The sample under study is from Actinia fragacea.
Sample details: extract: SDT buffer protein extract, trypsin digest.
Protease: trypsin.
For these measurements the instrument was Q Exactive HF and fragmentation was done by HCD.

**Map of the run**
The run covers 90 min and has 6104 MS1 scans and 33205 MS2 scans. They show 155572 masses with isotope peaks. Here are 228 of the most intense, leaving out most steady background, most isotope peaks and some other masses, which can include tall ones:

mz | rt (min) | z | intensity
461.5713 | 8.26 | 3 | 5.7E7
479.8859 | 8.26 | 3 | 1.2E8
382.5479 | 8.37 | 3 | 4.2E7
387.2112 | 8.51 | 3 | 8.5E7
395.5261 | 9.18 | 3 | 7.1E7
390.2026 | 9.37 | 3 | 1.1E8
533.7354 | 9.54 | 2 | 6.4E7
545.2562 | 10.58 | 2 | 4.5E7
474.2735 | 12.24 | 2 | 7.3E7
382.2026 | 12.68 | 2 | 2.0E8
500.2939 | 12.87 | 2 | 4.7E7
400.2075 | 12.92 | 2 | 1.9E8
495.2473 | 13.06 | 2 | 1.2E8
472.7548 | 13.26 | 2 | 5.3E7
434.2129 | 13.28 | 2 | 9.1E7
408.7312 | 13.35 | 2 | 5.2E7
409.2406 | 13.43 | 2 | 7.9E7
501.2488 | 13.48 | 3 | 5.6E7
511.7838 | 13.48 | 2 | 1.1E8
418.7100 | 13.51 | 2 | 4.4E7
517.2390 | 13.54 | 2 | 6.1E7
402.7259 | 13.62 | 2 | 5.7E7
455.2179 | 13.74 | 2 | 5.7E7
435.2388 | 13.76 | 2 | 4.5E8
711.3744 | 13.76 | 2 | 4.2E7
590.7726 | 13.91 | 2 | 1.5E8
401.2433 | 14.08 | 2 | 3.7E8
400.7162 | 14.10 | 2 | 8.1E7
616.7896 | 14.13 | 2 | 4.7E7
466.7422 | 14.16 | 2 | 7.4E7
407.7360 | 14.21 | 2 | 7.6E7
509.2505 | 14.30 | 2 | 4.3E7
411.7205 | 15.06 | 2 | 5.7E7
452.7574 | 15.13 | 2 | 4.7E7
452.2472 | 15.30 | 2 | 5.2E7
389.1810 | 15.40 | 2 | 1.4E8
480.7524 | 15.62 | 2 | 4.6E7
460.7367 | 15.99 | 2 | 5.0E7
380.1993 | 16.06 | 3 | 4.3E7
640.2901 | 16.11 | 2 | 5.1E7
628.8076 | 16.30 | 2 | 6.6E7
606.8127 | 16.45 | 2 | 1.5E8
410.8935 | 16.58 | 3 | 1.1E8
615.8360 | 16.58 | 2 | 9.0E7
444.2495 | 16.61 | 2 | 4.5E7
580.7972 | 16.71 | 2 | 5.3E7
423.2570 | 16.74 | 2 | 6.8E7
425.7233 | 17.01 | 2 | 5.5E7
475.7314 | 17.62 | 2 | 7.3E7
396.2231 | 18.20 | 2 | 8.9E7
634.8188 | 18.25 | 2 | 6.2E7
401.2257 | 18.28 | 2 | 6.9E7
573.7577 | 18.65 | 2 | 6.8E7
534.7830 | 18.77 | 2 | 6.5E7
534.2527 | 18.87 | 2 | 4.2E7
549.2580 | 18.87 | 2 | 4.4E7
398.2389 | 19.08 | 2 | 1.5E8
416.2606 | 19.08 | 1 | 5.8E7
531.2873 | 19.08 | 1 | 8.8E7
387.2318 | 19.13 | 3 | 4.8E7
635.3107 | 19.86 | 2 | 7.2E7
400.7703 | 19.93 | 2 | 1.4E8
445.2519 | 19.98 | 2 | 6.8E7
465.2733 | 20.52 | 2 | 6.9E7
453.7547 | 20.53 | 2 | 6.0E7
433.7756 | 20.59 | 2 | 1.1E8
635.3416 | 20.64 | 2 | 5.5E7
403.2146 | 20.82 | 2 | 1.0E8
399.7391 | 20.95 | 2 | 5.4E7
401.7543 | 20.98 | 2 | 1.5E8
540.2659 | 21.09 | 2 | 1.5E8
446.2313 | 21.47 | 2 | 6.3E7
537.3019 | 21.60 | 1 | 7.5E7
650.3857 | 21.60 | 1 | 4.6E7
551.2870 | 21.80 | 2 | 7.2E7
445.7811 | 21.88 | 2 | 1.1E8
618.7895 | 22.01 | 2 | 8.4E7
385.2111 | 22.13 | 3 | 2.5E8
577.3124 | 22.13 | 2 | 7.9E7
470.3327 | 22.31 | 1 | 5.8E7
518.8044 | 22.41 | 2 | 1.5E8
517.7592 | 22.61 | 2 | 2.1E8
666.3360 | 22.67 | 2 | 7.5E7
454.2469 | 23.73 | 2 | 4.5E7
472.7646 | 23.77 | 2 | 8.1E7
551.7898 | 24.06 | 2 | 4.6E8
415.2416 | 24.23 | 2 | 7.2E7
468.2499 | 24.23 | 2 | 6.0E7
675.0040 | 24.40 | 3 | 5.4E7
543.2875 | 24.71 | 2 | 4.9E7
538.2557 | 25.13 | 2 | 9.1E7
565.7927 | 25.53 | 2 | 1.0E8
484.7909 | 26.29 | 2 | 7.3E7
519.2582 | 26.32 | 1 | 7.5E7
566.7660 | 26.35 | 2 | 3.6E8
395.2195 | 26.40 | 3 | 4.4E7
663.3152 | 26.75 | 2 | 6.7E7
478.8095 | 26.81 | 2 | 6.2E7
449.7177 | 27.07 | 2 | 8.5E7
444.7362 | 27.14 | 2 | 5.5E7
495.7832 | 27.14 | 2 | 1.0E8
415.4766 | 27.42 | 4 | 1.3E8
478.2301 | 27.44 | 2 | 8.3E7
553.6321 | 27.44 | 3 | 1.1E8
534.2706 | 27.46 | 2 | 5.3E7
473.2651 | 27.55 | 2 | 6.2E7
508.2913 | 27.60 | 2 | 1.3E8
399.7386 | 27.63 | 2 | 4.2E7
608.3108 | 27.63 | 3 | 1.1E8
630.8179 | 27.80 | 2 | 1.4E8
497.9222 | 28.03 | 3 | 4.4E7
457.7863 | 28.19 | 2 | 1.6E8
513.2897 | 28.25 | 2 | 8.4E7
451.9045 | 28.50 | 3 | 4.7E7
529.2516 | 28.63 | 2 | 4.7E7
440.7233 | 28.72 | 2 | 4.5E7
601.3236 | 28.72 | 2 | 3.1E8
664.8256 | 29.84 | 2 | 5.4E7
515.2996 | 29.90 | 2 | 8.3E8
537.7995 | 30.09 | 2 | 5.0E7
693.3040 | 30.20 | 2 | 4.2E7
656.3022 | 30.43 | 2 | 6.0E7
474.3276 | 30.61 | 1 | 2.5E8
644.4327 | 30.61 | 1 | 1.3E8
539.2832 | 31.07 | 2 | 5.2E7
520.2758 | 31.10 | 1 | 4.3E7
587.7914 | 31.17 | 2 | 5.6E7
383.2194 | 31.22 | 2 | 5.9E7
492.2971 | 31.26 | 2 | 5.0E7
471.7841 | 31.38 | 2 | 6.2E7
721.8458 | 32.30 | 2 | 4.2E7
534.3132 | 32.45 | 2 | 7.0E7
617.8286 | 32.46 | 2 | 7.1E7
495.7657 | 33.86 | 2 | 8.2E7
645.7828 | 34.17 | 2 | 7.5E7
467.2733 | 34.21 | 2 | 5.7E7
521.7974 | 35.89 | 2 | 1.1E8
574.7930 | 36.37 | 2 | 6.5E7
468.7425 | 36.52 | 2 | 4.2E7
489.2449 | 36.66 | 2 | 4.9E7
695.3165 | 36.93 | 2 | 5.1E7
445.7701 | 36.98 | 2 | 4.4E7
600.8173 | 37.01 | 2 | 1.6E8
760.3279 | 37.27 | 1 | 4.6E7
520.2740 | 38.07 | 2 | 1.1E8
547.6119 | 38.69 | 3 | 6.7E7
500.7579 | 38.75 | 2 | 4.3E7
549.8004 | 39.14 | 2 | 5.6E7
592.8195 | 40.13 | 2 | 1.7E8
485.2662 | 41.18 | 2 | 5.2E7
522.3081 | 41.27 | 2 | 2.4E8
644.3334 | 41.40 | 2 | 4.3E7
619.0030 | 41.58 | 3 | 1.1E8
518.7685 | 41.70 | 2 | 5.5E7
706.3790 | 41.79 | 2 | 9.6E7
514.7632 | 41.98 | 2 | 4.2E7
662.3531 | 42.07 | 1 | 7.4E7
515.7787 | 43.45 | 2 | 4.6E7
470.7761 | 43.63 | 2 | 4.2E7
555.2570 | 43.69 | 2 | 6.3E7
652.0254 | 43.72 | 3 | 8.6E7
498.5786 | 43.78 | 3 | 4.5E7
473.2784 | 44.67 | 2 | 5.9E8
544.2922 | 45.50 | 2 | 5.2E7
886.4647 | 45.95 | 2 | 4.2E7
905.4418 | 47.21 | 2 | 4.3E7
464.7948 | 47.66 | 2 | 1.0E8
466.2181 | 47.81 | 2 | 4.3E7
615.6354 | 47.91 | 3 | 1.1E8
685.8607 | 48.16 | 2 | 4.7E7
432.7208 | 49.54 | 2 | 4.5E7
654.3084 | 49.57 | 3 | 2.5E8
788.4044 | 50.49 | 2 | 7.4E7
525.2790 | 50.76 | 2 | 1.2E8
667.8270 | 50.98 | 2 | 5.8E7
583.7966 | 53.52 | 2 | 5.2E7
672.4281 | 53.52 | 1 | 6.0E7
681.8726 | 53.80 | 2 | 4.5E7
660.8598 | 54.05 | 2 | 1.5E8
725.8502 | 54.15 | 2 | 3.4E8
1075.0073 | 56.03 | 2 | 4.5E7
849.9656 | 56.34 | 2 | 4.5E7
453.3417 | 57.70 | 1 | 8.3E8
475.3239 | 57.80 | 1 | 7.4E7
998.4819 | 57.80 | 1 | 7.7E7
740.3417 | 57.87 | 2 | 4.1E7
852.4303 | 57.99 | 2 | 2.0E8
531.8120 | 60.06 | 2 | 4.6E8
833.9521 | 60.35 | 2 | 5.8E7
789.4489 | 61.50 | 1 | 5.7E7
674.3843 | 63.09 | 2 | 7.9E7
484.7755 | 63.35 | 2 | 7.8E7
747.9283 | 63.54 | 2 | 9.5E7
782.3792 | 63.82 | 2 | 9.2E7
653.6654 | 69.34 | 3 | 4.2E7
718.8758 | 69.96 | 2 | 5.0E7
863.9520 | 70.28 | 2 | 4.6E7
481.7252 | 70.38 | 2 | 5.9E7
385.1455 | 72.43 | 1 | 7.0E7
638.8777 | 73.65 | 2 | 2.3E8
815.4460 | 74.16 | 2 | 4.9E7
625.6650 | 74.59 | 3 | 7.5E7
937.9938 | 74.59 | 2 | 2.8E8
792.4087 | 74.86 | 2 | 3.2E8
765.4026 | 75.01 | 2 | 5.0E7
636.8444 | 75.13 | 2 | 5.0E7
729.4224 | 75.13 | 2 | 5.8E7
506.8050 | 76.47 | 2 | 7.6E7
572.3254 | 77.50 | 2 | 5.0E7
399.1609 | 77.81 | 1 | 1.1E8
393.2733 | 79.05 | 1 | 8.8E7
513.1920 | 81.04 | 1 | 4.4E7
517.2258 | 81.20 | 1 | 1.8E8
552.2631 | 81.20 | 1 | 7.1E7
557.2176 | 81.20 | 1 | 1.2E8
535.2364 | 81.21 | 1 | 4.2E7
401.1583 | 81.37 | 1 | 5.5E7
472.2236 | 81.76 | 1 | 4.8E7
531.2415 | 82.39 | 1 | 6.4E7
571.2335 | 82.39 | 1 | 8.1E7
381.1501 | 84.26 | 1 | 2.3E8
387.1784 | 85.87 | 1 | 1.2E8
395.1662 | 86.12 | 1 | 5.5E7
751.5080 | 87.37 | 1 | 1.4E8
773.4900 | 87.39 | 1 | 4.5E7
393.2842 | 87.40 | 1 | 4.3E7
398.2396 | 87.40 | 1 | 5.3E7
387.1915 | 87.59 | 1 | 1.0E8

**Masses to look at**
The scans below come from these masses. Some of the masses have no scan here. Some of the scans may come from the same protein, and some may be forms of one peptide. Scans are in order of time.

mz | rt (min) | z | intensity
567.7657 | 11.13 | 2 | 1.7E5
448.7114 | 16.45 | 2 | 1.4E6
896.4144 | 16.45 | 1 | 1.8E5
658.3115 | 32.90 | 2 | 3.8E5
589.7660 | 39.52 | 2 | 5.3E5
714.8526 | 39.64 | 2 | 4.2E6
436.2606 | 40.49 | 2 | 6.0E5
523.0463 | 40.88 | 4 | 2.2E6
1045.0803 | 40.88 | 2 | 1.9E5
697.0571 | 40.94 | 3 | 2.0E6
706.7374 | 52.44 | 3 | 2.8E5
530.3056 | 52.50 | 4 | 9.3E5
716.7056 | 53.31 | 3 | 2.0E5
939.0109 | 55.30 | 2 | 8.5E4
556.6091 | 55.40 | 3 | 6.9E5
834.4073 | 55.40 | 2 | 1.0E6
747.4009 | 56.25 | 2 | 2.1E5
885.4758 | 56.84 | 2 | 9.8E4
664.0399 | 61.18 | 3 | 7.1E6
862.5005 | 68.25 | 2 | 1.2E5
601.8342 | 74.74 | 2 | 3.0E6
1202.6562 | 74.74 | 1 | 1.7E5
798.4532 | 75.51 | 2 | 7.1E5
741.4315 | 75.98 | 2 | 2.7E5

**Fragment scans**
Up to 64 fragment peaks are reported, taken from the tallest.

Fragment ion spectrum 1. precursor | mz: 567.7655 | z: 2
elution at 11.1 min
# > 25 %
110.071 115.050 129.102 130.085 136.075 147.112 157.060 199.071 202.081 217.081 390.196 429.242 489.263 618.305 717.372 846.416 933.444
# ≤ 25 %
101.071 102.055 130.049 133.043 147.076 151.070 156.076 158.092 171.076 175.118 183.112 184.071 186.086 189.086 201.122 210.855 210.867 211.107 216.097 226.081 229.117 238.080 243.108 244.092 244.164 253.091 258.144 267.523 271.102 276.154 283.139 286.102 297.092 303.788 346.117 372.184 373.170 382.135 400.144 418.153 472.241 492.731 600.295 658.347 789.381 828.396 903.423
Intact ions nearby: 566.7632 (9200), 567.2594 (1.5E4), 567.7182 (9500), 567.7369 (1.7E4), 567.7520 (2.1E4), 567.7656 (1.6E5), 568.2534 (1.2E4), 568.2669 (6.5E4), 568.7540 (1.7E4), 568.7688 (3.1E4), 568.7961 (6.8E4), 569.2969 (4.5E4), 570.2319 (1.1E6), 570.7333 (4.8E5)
Candidates:
#1 GGSSEVEVNEK (prob. 99%)
Labelled peaks:
147.112: y1
276.154: y2
390.196: y3
489.263: y4
618.305: y5
717.372: y6
846.416: y7
933.444: y8
115.050: b2
202.081: b3
418.153: b5
129.102: y1-H2O
130.085: y1-NH3
258.144: y2-H2O
372.184: y3-H2O
373.170: y3-NH3
472.241: y4-NH3
600.295: y5-H2O
828.396: y7-H2O
184.071: b3-H2O
271.102: b4-H2O
400.144: b5-H2O
189.086: internal SE-CO
199.071: internal SE-H2O
201.122: internal EV-CO
211.107: internal EV-H2O
216.097: internal NE-CO
217.081: internal SE
226.081: internal NE-H2O
229.117: internal EV
244.092: internal NE
102.055: imm. E

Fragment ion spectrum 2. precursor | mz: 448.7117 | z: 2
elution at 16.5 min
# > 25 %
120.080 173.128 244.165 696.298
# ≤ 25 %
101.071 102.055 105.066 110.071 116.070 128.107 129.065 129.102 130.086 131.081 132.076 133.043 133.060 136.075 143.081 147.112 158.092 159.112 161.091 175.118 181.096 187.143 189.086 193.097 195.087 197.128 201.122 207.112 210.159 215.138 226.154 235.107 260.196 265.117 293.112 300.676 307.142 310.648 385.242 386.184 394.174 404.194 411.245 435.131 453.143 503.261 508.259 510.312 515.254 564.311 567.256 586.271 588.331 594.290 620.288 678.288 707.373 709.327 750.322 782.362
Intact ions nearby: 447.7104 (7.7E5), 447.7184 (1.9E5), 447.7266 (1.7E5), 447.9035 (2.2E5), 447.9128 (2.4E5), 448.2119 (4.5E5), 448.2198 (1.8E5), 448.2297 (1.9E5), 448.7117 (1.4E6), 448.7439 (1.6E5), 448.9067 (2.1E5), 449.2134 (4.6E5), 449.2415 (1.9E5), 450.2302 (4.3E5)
Candidates:
#1 SIEYC[+57.0215]PK (prob. 99%)
Labelled peaks:
147.112: y1
244.165: y2
404.194: y3
567.256: y4
696.298: y5
201.122: b2
129.102: y1-H2O
130.086: y1-NH3
226.154: y2-H2O
386.184: y3-H2O
678.288: y5-H2O
173.128: a2
265.117: internal EY-CO
293.112: internal EY
435.131: internal EYC[+57.0215]-H2O
453.143: internal EYC[+57.0215]
102.055: imm. E
133.043: imm. C(cam)
136.075: imm. Y

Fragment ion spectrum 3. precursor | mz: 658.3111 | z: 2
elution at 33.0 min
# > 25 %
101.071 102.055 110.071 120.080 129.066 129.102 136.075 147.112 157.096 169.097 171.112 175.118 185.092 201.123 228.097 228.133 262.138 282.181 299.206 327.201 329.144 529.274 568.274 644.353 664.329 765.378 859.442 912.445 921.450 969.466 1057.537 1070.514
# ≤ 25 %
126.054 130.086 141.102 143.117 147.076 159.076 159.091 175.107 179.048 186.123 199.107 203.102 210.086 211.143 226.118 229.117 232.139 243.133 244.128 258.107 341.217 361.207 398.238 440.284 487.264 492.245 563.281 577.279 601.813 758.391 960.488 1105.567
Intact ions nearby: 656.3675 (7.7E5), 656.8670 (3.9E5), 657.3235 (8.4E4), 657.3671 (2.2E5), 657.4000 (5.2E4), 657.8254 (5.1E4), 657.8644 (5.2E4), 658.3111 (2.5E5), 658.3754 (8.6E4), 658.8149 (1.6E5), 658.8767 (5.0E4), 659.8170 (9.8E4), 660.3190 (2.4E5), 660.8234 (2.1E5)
Candidates:
#1 GSTTGFTTAMVDK (prob. 99%)
Labelled peaks:
147.112: y1
262.138: y2
361.207: y3
492.245: y4
563.281: y5
664.329: y6
765.378: y7
912.445: y8
969.466: y9
1070.514: y10
129.102: y1-H2O
130.086: y1-NH3
244.128: y2-H2O
577.279: y11-H2O++
228.097: b3-H2O
329.144: b4-H2O
120.080: imm. F

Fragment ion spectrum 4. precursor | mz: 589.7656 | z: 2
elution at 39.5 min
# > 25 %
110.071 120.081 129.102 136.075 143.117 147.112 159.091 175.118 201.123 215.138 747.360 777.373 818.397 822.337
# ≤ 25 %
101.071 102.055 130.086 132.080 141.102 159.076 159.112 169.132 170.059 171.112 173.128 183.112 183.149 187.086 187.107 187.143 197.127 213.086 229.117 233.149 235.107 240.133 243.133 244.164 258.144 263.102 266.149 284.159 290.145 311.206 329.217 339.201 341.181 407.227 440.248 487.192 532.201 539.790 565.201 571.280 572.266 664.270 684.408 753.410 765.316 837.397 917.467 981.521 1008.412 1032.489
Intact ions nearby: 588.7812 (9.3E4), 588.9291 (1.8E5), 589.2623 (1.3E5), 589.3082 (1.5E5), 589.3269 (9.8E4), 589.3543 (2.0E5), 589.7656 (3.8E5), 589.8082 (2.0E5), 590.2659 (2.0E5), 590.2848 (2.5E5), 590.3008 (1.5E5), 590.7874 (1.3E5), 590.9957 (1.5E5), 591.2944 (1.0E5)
Candidates:
#1 GLWGTVC[+57.0215]DDR (prob. 50%)
#2 GIWGTVC[+57.0215]DDR (prob. 50%)
The sequence fits with Ile and with Leu.
Labelled peaks under the best match:
175.118: y1
290.145: y2
565.201: y4
664.270: y5
765.316: y6
822.337: y7
1008.412: y8
171.112: b2
143.117: a2
240.133: internal GTV-H2O
258.144: internal GTV
159.091: imm. W

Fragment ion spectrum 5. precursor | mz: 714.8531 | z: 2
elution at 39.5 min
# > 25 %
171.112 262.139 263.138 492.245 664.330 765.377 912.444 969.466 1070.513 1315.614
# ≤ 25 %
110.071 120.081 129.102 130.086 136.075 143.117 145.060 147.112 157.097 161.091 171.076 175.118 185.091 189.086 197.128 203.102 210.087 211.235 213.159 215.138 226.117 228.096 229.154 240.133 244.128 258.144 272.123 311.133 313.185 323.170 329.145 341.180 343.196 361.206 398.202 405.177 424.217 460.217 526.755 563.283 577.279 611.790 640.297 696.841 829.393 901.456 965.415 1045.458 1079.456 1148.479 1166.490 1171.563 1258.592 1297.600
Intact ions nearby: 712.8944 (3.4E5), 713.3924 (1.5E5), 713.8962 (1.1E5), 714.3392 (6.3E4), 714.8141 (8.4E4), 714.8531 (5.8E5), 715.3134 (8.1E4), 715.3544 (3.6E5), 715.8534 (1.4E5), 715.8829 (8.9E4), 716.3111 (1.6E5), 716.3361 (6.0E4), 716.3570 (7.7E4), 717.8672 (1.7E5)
Against scan 3, this peptide measures about 113.08 Da heavier. Shared peaks include scan 3's y1, y2, y3, y4, y5, y8, y9 and y10.
Candidates:
#1 IGSTTGFTTAMVDK (prob. 99%)
Labelled peaks:
147.112: y1
262.139: y2
361.206: y3
492.245: y4
563.283: y5
912.444: y8
969.466: y9
1070.513: y10
1171.563: y11
1258.592: y12
1315.614: y13
171.112: b2
258.144: b3
664.330: b7
765.377: b8
129.102: y1-H2O
130.086: y1-NH3
244.128: y2-H2O
343.196: y3-H2O
526.755: y10-H2O++
577.279: y11-H2O++
1297.600: y13-H2O
240.133: b3-H2O
341.180: b4-H2O
143.117: a2
145.060: internal GS
161.091: internal ST-CO
171.076: internal ST-H2O
185.091: internal TT-H2O
189.086: internal ST
203.102: internal TT
405.177: internal TTAM
120.081: imm. F

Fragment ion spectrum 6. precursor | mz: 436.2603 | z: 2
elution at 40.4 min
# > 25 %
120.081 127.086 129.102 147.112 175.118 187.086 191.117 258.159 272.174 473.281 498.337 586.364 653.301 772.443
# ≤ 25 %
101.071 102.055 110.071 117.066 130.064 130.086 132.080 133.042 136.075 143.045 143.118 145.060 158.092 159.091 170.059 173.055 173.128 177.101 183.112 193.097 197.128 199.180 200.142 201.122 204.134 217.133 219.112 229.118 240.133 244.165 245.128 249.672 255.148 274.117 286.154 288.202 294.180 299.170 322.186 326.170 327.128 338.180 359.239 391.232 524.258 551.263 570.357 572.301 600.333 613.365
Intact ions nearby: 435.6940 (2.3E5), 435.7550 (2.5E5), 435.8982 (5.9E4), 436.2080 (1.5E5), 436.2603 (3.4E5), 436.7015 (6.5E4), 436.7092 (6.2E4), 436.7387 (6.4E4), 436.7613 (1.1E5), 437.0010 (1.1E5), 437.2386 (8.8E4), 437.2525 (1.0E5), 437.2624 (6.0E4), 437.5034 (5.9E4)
Candidates:
#1 VWLNAIR (prob. 99%)
Labelled peaks:
175.118: y1
288.202: y2
359.239: y3
473.281: y4
586.364: y5
772.443: y6
286.154: b2
158.092: y1-NH3
258.159: a2
299.170: internal LNA
159.091: imm. W

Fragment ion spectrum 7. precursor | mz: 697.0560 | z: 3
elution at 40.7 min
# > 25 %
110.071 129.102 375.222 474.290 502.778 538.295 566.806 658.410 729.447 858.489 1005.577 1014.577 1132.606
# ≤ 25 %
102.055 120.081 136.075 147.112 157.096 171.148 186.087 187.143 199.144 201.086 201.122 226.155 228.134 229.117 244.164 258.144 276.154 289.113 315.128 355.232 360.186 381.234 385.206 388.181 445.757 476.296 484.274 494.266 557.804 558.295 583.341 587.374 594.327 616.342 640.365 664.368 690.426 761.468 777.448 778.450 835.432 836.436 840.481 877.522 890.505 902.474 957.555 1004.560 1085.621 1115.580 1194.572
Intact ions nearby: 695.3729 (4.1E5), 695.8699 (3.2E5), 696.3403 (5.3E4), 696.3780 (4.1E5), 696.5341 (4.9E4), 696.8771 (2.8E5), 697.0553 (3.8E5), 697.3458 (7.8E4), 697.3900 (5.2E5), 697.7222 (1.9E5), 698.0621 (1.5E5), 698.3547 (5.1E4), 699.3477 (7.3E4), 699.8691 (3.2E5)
Candidates:
#1 KPLHTIAENAGVEAALVVEK (prob. 99%)
Labelled peaks:
147.112: y1
276.154: y2
375.222: y3
474.290: y4
587.374: y5
658.410: y6
729.447: y7
858.489: y8
957.555: y9
1014.577: y10
1085.621: y11
226.155: b2
476.296: b4
690.426: b6
761.468: b7
381.234: b7++
890.505: b8
445.757: b8++
502.778: b9++
538.295: b10++
1132.606: b11
566.806: b11++
616.342: b12++
129.102: y1-H2O
258.144: y2-H2O
840.481: y8-H2O
494.266: b9-NH3++
1115.580: b11-NH3
557.804: b11-H2O++
558.295: b11-NH3++
157.096: internal GV
171.148: internal VV-CO
186.087: internal NA
199.144: internal VV
201.086: internal AE
201.122: internal VE-CO
228.134: internal AGV
229.117: internal VE
315.128: internal AEN
355.232: internal AALV
385.206: internal EAAL
102.055: imm. E
110.071: imm. H

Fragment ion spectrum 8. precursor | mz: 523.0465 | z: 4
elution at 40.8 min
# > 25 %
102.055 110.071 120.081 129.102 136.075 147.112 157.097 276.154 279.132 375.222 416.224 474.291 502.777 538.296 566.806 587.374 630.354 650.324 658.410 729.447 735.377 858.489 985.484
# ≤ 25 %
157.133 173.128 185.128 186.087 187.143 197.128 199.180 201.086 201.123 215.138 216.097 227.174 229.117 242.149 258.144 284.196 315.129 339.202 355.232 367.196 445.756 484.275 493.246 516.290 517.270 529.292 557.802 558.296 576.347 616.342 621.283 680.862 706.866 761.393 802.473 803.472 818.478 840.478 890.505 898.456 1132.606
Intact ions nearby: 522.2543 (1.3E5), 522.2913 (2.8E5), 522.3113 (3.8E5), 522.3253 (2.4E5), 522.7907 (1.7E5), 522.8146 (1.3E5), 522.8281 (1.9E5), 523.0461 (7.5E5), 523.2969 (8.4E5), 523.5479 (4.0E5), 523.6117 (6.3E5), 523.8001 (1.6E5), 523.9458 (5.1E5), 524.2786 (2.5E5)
The same neutral mass as scan 7, in a different charge state and at about the same time. The peaks in common include that scan's y1, y2, y3, y4, y5, y6, y7 and y8.
Candidates:
#1 KPLHTIAENAGVEAALVVEK (prob. 99%)
Labelled peaks:
147.112: y1
276.154: y2
375.222: y3
474.291: y4
587.374: y5
658.410: y6
729.447: y7
858.489: y8
890.505: b8
445.756: b8++
502.777: b9++
538.296: b10++
1132.606: b11
566.806: b11++
616.342: b12++
680.862: b13++
129.102: y1-H2O
258.144: y2-H2O
840.478: y8-H2O
529.292: b10-H2O++
557.802: b11-H2O++
558.296: b11-NH3++
157.097: internal GV
157.133: internal IA-CO
185.128: internal IA
186.087: internal NA
187.143: internal TI-CO
197.128: internal TI-H2O
201.086: internal AE
201.123: internal VE-CO
215.138: internal TI
229.117: internal VE
284.196: internal ALV
315.129: internal AEN
355.232: internal AALV
102.055: imm. E
110.071: imm. H

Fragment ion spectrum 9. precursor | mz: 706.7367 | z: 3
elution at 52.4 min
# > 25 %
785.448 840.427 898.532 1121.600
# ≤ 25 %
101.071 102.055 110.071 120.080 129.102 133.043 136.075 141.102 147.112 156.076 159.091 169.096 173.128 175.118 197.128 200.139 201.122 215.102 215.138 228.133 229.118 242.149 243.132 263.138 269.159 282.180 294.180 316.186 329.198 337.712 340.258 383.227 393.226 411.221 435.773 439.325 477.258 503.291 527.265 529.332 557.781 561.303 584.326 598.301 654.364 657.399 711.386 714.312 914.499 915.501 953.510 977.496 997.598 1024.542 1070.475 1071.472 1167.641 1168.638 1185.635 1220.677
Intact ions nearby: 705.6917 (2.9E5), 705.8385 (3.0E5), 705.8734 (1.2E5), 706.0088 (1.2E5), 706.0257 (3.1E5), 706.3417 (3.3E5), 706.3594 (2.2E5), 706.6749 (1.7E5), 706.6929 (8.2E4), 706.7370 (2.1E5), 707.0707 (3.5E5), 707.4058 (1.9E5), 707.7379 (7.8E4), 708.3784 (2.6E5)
Candidates:
#1 KISSIQQIVPALELANTHR (prob. 99%)
Labelled peaks:
175.118: y1
527.265: y4
598.301: y5
711.386: y6
840.427: y7
953.510: y8
477.258: y8++
1024.542: y9
1121.600: y10
561.303: y10++
1220.677: y11
529.332: b5
329.198: b6++
785.448: b7
393.226: b7++
898.532: b8
997.598: b9
141.102: internal PA-CO
169.096: internal PA
173.128: internal IS-CO
197.128: internal VP
201.122: internal IS
215.138: internal LE-CO
242.149: internal IQ
243.132: internal LE
282.180: internal PAL
411.221: internal PALE
101.071: imm. Q
102.055: imm. E
110.071: imm. H

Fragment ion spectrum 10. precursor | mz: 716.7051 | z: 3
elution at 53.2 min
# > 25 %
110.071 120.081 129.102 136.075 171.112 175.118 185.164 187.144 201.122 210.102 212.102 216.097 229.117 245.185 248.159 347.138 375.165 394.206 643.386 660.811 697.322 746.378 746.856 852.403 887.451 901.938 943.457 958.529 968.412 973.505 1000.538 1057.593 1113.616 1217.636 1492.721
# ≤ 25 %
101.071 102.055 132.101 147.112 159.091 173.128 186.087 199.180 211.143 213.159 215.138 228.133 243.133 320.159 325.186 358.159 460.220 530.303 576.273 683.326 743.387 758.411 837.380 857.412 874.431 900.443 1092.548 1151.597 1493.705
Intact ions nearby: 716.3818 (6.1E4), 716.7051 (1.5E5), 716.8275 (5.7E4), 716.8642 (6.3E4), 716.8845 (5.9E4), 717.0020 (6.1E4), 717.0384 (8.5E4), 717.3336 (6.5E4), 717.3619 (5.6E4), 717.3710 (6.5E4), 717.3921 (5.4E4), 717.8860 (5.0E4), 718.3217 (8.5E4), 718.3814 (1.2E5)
Candidates:
#1 VLFSHSQTSPGDHVPNVTIL (prob. 90%)
Labelled peaks:
132.101: y1
245.185: y2
213.159: b2
900.443: b8
697.322: b13++
1492.721: b14
746.856: b14++
852.403: b16++
901.938: b17++
943.457: b18-H2O++
185.164: a2
101.071: imm. Q
110.071: imm. H
120.081: imm. F

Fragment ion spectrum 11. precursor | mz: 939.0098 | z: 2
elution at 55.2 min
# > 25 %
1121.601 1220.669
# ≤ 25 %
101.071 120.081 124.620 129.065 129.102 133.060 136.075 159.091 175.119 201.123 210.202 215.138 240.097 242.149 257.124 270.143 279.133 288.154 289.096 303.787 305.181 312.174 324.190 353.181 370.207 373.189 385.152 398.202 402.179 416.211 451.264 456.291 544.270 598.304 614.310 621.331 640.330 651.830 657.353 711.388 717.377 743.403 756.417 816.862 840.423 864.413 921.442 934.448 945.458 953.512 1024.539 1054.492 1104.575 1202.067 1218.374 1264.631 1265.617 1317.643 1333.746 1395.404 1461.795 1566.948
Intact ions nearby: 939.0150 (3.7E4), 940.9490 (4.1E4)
Compared with scan 9, this peptide measures about 241.18 Da lighter. Recurring here: that scan's y1, y5, y6, y7, y8, y9, y10 and y11. Shifted by that mass: that scan's b5 to 288.154 (b3 here), b7 to 544.270 (b5 here), b8 to 657.353 (b6 here), b9 to 756.417 (b7 here).
Candidates:
#1 SSIQQIVPALELANTHR (prob. 99%)
Labelled peaks:
175.119: y1
312.174: y2
598.304: y5
711.388: y6
840.423: y7
953.512: y8
1024.539: y9
1121.601: y10
1220.669: y11
1333.746: y12
1461.795: y13
288.154: b3
416.211: b4
544.270: b5
657.353: b6
756.417: b7
1104.575: y10-NH3
270.143: b3-H2O
398.202: b4-H2O
640.330: b6-NH3
201.123: internal SI
242.149: internal IQ
257.124: internal QQ
370.207: internal IQQ
101.071: imm. Q

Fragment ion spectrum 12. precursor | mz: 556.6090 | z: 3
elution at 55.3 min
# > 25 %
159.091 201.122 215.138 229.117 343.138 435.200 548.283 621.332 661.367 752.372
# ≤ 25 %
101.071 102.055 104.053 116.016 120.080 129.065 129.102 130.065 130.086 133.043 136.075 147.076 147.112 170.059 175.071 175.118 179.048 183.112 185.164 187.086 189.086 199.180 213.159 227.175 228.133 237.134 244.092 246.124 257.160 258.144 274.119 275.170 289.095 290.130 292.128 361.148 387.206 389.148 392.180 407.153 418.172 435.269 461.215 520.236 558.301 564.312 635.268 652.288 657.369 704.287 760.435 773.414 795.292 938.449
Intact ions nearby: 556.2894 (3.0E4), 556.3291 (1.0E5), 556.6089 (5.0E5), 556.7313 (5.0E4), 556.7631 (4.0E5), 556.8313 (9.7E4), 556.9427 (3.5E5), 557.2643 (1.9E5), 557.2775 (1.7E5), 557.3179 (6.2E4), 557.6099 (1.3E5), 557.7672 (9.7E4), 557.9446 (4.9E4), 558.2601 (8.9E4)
Candidates:
#1 VEYQDC[+57.0215]LVLLC[+57.0215]QK (prob. 99%)
Labelled peaks:
147.112: y1
275.170: y2
435.200: y3
548.283: y4
661.367: y5
760.435: y6
229.117: b2
392.180: b3
520.236: b4
635.268: b5
795.292: b6
129.102: y1-H2O
130.086: y1-NH3
257.160: y2-H2O
258.144: y2-NH3
418.172: y3-NH3
201.122: a2
387.206: internal LLC[+57.0215]
389.148: internal DC[+57.0215]L
407.153: internal YQD
101.071: imm. Q
102.055: imm. E
133.043: imm. C(cam)
136.075: imm. Y

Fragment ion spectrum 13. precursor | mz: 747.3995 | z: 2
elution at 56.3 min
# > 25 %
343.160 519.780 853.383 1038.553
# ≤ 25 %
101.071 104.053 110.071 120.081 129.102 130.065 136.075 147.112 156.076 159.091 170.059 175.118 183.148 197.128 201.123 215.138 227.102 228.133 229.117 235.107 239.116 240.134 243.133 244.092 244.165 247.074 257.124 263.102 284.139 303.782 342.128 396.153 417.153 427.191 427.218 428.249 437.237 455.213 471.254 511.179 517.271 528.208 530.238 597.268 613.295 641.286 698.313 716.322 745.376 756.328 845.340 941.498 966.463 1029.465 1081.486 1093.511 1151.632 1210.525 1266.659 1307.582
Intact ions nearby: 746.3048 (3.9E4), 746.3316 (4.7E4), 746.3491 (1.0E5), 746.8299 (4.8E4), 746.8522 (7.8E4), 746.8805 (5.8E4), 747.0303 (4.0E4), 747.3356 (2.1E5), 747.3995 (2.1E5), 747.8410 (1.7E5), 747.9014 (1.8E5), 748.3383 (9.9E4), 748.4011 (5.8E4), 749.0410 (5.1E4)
Candidates:
#1 INDLPPVIDDINR (prob. 99%)
Labelled peaks:
175.118: y1
517.271: y4
745.376: y6
941.498: y8
471.254: y8++
1038.553: y9
519.780: y9++
1151.632: y10
1266.659: y11
228.133: b2
343.160: b3

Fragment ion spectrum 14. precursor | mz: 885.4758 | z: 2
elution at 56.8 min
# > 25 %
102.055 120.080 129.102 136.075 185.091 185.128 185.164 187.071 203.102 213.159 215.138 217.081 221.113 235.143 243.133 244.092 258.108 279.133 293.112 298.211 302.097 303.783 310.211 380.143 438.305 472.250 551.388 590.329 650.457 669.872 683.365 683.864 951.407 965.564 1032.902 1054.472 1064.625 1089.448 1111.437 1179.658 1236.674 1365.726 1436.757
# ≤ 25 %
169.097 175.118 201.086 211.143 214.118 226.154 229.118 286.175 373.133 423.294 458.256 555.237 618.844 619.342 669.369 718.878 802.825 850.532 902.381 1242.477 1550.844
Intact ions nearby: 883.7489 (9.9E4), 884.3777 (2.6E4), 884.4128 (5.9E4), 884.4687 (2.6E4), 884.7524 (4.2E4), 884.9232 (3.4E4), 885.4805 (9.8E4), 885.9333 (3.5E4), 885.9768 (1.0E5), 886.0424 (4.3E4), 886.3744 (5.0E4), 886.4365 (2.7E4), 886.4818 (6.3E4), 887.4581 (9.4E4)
Candidates:
#1 KPLVIVAEDVDGEALTT (prob. 99%)
Labelled peaks:
221.113: y2
226.154: b2
438.305: b4
551.388: b5
650.457: b6
850.532: b8
965.564: b9
1064.625: b10
1179.658: b11
590.329: b11++
1236.674: b12
618.844: b12++
1365.726: b13
683.365: b13++
1436.757: b14
718.878: b14++
102.055: y1-H2O
203.102: y2-H2O
258.108: internal GEA
286.175: internal ALT
302.097: internal DGE
310.211: internal PLV
373.133: internal DGEA
423.294: internal PLVI
619.342: b12++ iso1
683.864: b13++ iso1

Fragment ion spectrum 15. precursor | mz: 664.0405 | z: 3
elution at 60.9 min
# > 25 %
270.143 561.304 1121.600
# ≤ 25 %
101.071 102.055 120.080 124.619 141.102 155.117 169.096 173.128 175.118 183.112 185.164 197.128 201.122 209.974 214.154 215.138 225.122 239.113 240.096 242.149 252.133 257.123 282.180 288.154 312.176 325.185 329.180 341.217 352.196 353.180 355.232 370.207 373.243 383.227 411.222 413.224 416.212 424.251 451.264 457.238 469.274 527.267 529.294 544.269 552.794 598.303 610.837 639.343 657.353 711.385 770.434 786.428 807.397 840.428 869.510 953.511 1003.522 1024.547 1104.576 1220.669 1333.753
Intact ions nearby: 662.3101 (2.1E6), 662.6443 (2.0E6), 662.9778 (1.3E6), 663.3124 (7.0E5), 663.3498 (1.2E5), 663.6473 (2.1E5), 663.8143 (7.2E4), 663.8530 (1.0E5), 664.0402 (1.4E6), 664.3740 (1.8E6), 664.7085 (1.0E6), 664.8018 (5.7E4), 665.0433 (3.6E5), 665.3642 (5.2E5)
Against scan 11, this peptide measures about 113.09 Da heavier. Recurring here: scan 11's y5, y6, y7, y8, y9, y10, y11 and y12. Shifted by that mass: that scan's b4 to 529.294 (b5 here), b5 to 657.353 (b6 here), b6 to 770.434 (b7 here), b7 to 869.510 (b8 here).
Candidates:
#1 ISSIQQIVPALELANTHR (prob. 99%)
Labelled peaks:
175.118: y1
312.176: y2
413.224: y3
527.267: y4
598.303: y5
711.385: y6
840.428: y7
953.511: y8
1024.547: y9
1121.600: y10
561.304: y10++
1220.669: y11
610.837: y11++
1333.753: y12
201.122: b2
288.154: b3
529.294: b5
657.353: b6
770.434: b7
869.510: b8
1104.576: y10-NH3
552.794: y10-NH3++
786.428: y14-H2O++
183.112: b2-H2O
270.143: b3-H2O
383.227: b4-H2O
639.343: b6-H2O
173.128: a2
141.102: internal PA-CO
169.096: internal PA
197.128: internal VP
214.154: internal IQ-CO
239.113: internal TH
242.149: internal IQ
257.123: internal QQ
282.180: internal PAL
329.180: internal SIQ
341.217: internal QIV
370.207: internal IQQ
411.222: internal PALE
416.212: internal SSIQ
457.238: internal SIQQ
469.274: internal QQIV
101.071: imm. Q
102.055: imm. E

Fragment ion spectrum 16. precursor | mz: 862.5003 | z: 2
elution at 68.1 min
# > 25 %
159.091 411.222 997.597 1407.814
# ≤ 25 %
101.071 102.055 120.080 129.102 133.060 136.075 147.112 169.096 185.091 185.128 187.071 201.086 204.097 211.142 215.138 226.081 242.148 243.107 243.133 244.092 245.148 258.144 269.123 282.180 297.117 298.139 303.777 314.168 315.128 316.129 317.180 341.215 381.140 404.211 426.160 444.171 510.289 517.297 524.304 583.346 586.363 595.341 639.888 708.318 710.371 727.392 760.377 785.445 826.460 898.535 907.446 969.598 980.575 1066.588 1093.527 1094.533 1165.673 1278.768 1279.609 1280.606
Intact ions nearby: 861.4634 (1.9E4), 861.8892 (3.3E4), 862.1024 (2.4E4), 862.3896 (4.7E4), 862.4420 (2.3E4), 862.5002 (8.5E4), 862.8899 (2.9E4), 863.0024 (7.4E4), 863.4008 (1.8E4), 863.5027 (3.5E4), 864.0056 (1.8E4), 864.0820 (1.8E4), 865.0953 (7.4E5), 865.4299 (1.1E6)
Compared with scan 9, the neutral mass is about 394.20 Da lighter. The peaks in common include scan 9's b7, b8 and b9. Shifted by that mass: scan 9's y4 to 133.060 (y1 here), y5 to 204.097 (y2 here), y6 to 317.180 (y3 here), y10 to 727.392 (y7 here), y11 to 826.460 (y8 here).
Candidates:
#1 KISSIQQIVPALELAN (prob. 99%)
Labelled peaks:
133.060: y1
204.097: y2
317.180: y3
727.392: y7
826.460: y8
785.445: b7
898.535: b8
997.597: b9
583.346: b11++
1278.768: b12
639.888: b12++
1407.814: b13
187.071: y2-NH3
710.371: y7-NH3
980.575: b9-NH3
969.598: a9
282.180: internal PAL
314.168: internal ALE
341.215: internal QIV
411.222: internal PALE
524.304: internal PALEL
595.341: internal PALELA
101.071: imm. Q
102.055: imm. E

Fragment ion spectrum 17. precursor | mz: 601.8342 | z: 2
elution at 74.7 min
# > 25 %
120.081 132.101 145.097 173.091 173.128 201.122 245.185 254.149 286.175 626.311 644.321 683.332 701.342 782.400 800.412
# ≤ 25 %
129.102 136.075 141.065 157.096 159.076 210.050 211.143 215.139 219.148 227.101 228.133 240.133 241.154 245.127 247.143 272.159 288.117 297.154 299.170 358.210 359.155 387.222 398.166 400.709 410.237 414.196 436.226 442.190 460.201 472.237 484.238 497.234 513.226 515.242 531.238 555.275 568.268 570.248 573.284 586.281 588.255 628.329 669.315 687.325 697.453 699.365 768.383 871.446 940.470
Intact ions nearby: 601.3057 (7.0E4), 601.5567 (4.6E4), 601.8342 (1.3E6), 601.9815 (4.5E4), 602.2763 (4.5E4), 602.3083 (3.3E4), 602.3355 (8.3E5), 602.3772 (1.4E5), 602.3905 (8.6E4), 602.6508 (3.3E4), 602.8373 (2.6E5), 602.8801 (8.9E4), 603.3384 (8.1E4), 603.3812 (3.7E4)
Candidates:
#1 TAITDAAGVASLL (prob. 99%)
Labelled peaks:
132.101: y1
245.185: y2
173.091: b2
286.175: b3
387.222: b4
573.284: b6
644.321: b7
701.342: b8
800.412: b9
871.446: b10
484.238: b5-H2O
555.275: b6-H2O
626.311: b7-H2O
683.332: b8-H2O
782.400: b9-H2O
940.470: b11-H2O
145.097: a2
129.102: internal GV-CO
141.065: internal AS-H2O
157.096: internal GV
159.076: internal AS
173.128: internal SL-CO
201.122: internal SL
215.139: internal IT
228.133: internal AGV
254.149: internal ASL-H2O
272.159: internal ASL
288.117: internal TDA
299.170: internal AAGV
359.155: internal TDAA

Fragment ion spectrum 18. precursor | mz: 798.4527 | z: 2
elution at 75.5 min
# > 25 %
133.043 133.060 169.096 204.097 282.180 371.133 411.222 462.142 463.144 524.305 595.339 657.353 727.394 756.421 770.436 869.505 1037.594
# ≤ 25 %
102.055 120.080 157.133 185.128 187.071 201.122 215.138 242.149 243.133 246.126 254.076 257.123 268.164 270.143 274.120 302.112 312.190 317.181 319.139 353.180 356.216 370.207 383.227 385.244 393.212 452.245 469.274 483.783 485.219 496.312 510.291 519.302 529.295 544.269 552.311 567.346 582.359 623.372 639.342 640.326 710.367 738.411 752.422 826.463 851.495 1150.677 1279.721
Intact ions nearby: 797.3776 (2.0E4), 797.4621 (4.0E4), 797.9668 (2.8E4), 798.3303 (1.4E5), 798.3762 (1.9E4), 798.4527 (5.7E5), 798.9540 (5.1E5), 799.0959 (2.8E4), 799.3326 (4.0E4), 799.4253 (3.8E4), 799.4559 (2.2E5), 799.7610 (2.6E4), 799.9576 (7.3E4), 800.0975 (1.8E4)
Against scan 16, this peptide measures about 128.10 Da lighter. The peaks in common include scan 16's y1, y2, y3, y7 and y8. Shifted by that mass: that scan's b7 to 657.353 (b6 here), b8 to 770.436 (b7 here), b9 to 869.505 (b8 here), b12 to 1150.677 (b11 here), b13 to 1279.721 (b12 here).
Candidates:
#1 ISSIQQIVPALELAN (prob. 99%)
Labelled peaks:
133.060: y1
204.097: y2
317.181: y3
727.394: y7
826.463: y8
201.122: b2
529.295: b5
657.353: b6
770.436: b7
869.505: b8
1037.594: b10
1150.677: b11
1279.721: b12
187.071: y2-NH3
710.367: y7-NH3
270.143: b3-H2O
383.227: b4-H2O
639.342: b6-H2O
640.326: b6-NH3
752.422: b7-H2O
851.495: b8-H2O
268.164: internal VPA
282.180: internal PAL
356.216: internal LEL
370.207: internal IQQ
411.222: internal PALE
469.274: internal QQIV
524.305: internal PALEL
595.339: internal PALELA
102.055: imm. E

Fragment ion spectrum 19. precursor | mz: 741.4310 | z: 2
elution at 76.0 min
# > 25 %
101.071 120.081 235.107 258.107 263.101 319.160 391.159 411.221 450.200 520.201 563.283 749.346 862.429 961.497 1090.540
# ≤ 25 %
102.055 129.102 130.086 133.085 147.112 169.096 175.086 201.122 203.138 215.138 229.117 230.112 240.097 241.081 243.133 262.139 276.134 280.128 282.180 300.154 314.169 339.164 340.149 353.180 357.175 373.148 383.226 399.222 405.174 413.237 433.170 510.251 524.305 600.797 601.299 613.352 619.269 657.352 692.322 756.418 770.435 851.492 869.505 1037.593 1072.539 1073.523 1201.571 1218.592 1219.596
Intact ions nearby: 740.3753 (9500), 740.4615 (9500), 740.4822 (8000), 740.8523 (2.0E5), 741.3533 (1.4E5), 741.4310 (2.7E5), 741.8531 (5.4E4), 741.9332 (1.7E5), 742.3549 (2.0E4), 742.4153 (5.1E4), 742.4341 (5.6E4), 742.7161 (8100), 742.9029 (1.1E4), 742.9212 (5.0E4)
Relative to scan 18, this peptide measures about 114.04 Da lighter. The peaks in common include scan 18's b2, b6, b7, b8 and b10. Moved by the same mass: scan 18's y3 to 203.138 (y2 here), y7 to 613.352 (y6 here).
Candidates:
#1 ISSIQQIVPALELA (prob. 90%)
Labelled peaks:
203.138: y2
613.352: y6
201.122: b2
657.352: b6
770.435: b7
869.505: b8
1037.593: b10
314.169: y3-H2O
383.226: b4-H2O
851.492: b8-H2O
101.071: imm. Q
102.055: imm. E

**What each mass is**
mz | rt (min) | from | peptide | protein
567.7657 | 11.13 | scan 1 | GGSSEVEVNEK | 60 kDa heat shock protein, mitochondrial-like (A0A6P8HZE9)
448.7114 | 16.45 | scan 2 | SIEYC[+57.0215]PK | Deleted in malignant brain tumors 1 protein-like isoform X1 (A0A6P8IAJ2)
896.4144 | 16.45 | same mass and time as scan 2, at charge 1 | SIEYC[+57.0215]PK | Deleted in malignant brain tumors 1 protein-like isoform X1 (A0A6P8IAJ2)
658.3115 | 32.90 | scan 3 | GSTTGFTTAMVDK | Uncharacterized protein LOC116289900 (A0A6P8HAR1)
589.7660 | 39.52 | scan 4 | GLWGTVC[+57.0215]DDR (I or L uncertain) | Deleted in malignant brain tumors 1 protein-like isoform X1 (A0A6P8IAJ2)
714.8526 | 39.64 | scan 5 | IGSTTGFTTAMVDK | Uncharacterized protein LOC116289900 (A0A6P8HAR1)
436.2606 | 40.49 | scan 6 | VWLNAIR | Uncharacterized protein LOC116289900 (A0A6P8HAR1)
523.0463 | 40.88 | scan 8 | KPLHTIAENAGVEAALVVEK | 60 kDa heat shock protein, mitochondrial-like (A0A6P8HZE9)
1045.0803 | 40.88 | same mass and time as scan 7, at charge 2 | KPLHTIAENAGVEAALVVEK | 60 kDa heat shock protein, mitochondrial-like (A0A6P8HZE9)
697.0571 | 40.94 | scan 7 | KPLHTIAENAGVEAALVVEK | 60 kDa heat shock protein, mitochondrial-like (A0A6P8HZE9)
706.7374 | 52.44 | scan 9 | KISSIQQIVPALELANTHR | 60 kDa heat shock protein, mitochondrial-like (A0A6P8HZE9)
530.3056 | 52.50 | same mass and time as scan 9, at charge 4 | KISSIQQIVPALELANTHR | 60 kDa heat shock protein, mitochondrial-like (A0A6P8HZE9)
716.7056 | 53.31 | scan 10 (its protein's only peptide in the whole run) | VLFSHSQTSPGDHVPNVTIL | Prostamide/prostaglandin F synthase-like (A0A6P8I6R0) (rests on one peptide)
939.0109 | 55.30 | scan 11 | SSIQQIVPALELANTHR | 60 kDa heat shock protein, mitochondrial-like (A0A6P8HZE9)
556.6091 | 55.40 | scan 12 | VEYQDC[+57.0215]LVLLC[+57.0215]QK | 60 kDa heat shock protein, mitochondrial-like (A0A6P8HZE9)
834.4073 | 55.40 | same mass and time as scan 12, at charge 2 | VEYQDC[+57.0215]LVLLC[+57.0215]QK | 60 kDa heat shock protein, mitochondrial-like (A0A6P8HZE9)
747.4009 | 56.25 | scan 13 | INDLPPVIDDINR | Uncharacterized protein LOC116289900 (A0A6P8HAR1)
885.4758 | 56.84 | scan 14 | KPLVIVAEDVDGEALTT | 60 kDa heat shock protein, mitochondrial-like (A0A6P8HZE9)
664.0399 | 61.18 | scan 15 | ISSIQQIVPALELANTHR | 60 kDa heat shock protein, mitochondrial-like (A0A6P8HZE9)
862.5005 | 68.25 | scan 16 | KISSIQQIVPALELAN | 60 kDa heat shock protein, mitochondrial-like (A0A6P8HZE9)
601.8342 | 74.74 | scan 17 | TAITDAAGVASLL | 60 kDa heat shock protein, mitochondrial-like (A0A6P8HZE9)
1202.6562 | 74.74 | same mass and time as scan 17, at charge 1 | TAITDAAGVASLL | 60 kDa heat shock protein, mitochondrial-like (A0A6P8HZE9)
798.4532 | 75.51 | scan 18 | ISSIQQIVPALELAN | 60 kDa heat shock protein, mitochondrial-like (A0A6P8HZE9)
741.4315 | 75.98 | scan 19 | ISSIQQIVPALELA | 60 kDa heat shock protein, mitochondrial-like (A0A6P8HZE9)

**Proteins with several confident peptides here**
- Scans 1, 7, 8, 9, 11, 12, 14, 15, 16, 17, 18 and 19: 11 peptides of 60 kDa heat shock protein, mitochondrial-like (LOC116296731, A0A6P8HZE9, Actinia tenebrosa). These scans cover residues 246-294, 416-426, 483-502 and 536-548 of its 585 residues.
- Scans 2 and 4: 2 peptides of Deleted in malignant brain tumors 1 protein-like isoform X1 (LOC116300431, A0A6P8IAJ2, Actinia tenebrosa). These scans cover residues 589-598 and 643-649 of its 1194 residues.
- Scans 3, 5, 6 and 13: 4 peptides of Uncharacterized protein LOC116289900 (LOC116289900, A0A6P8HAR1, Actinia tenebrosa). These scans cover residues 187-200, 231-237 and 314-326 of its 334 residues.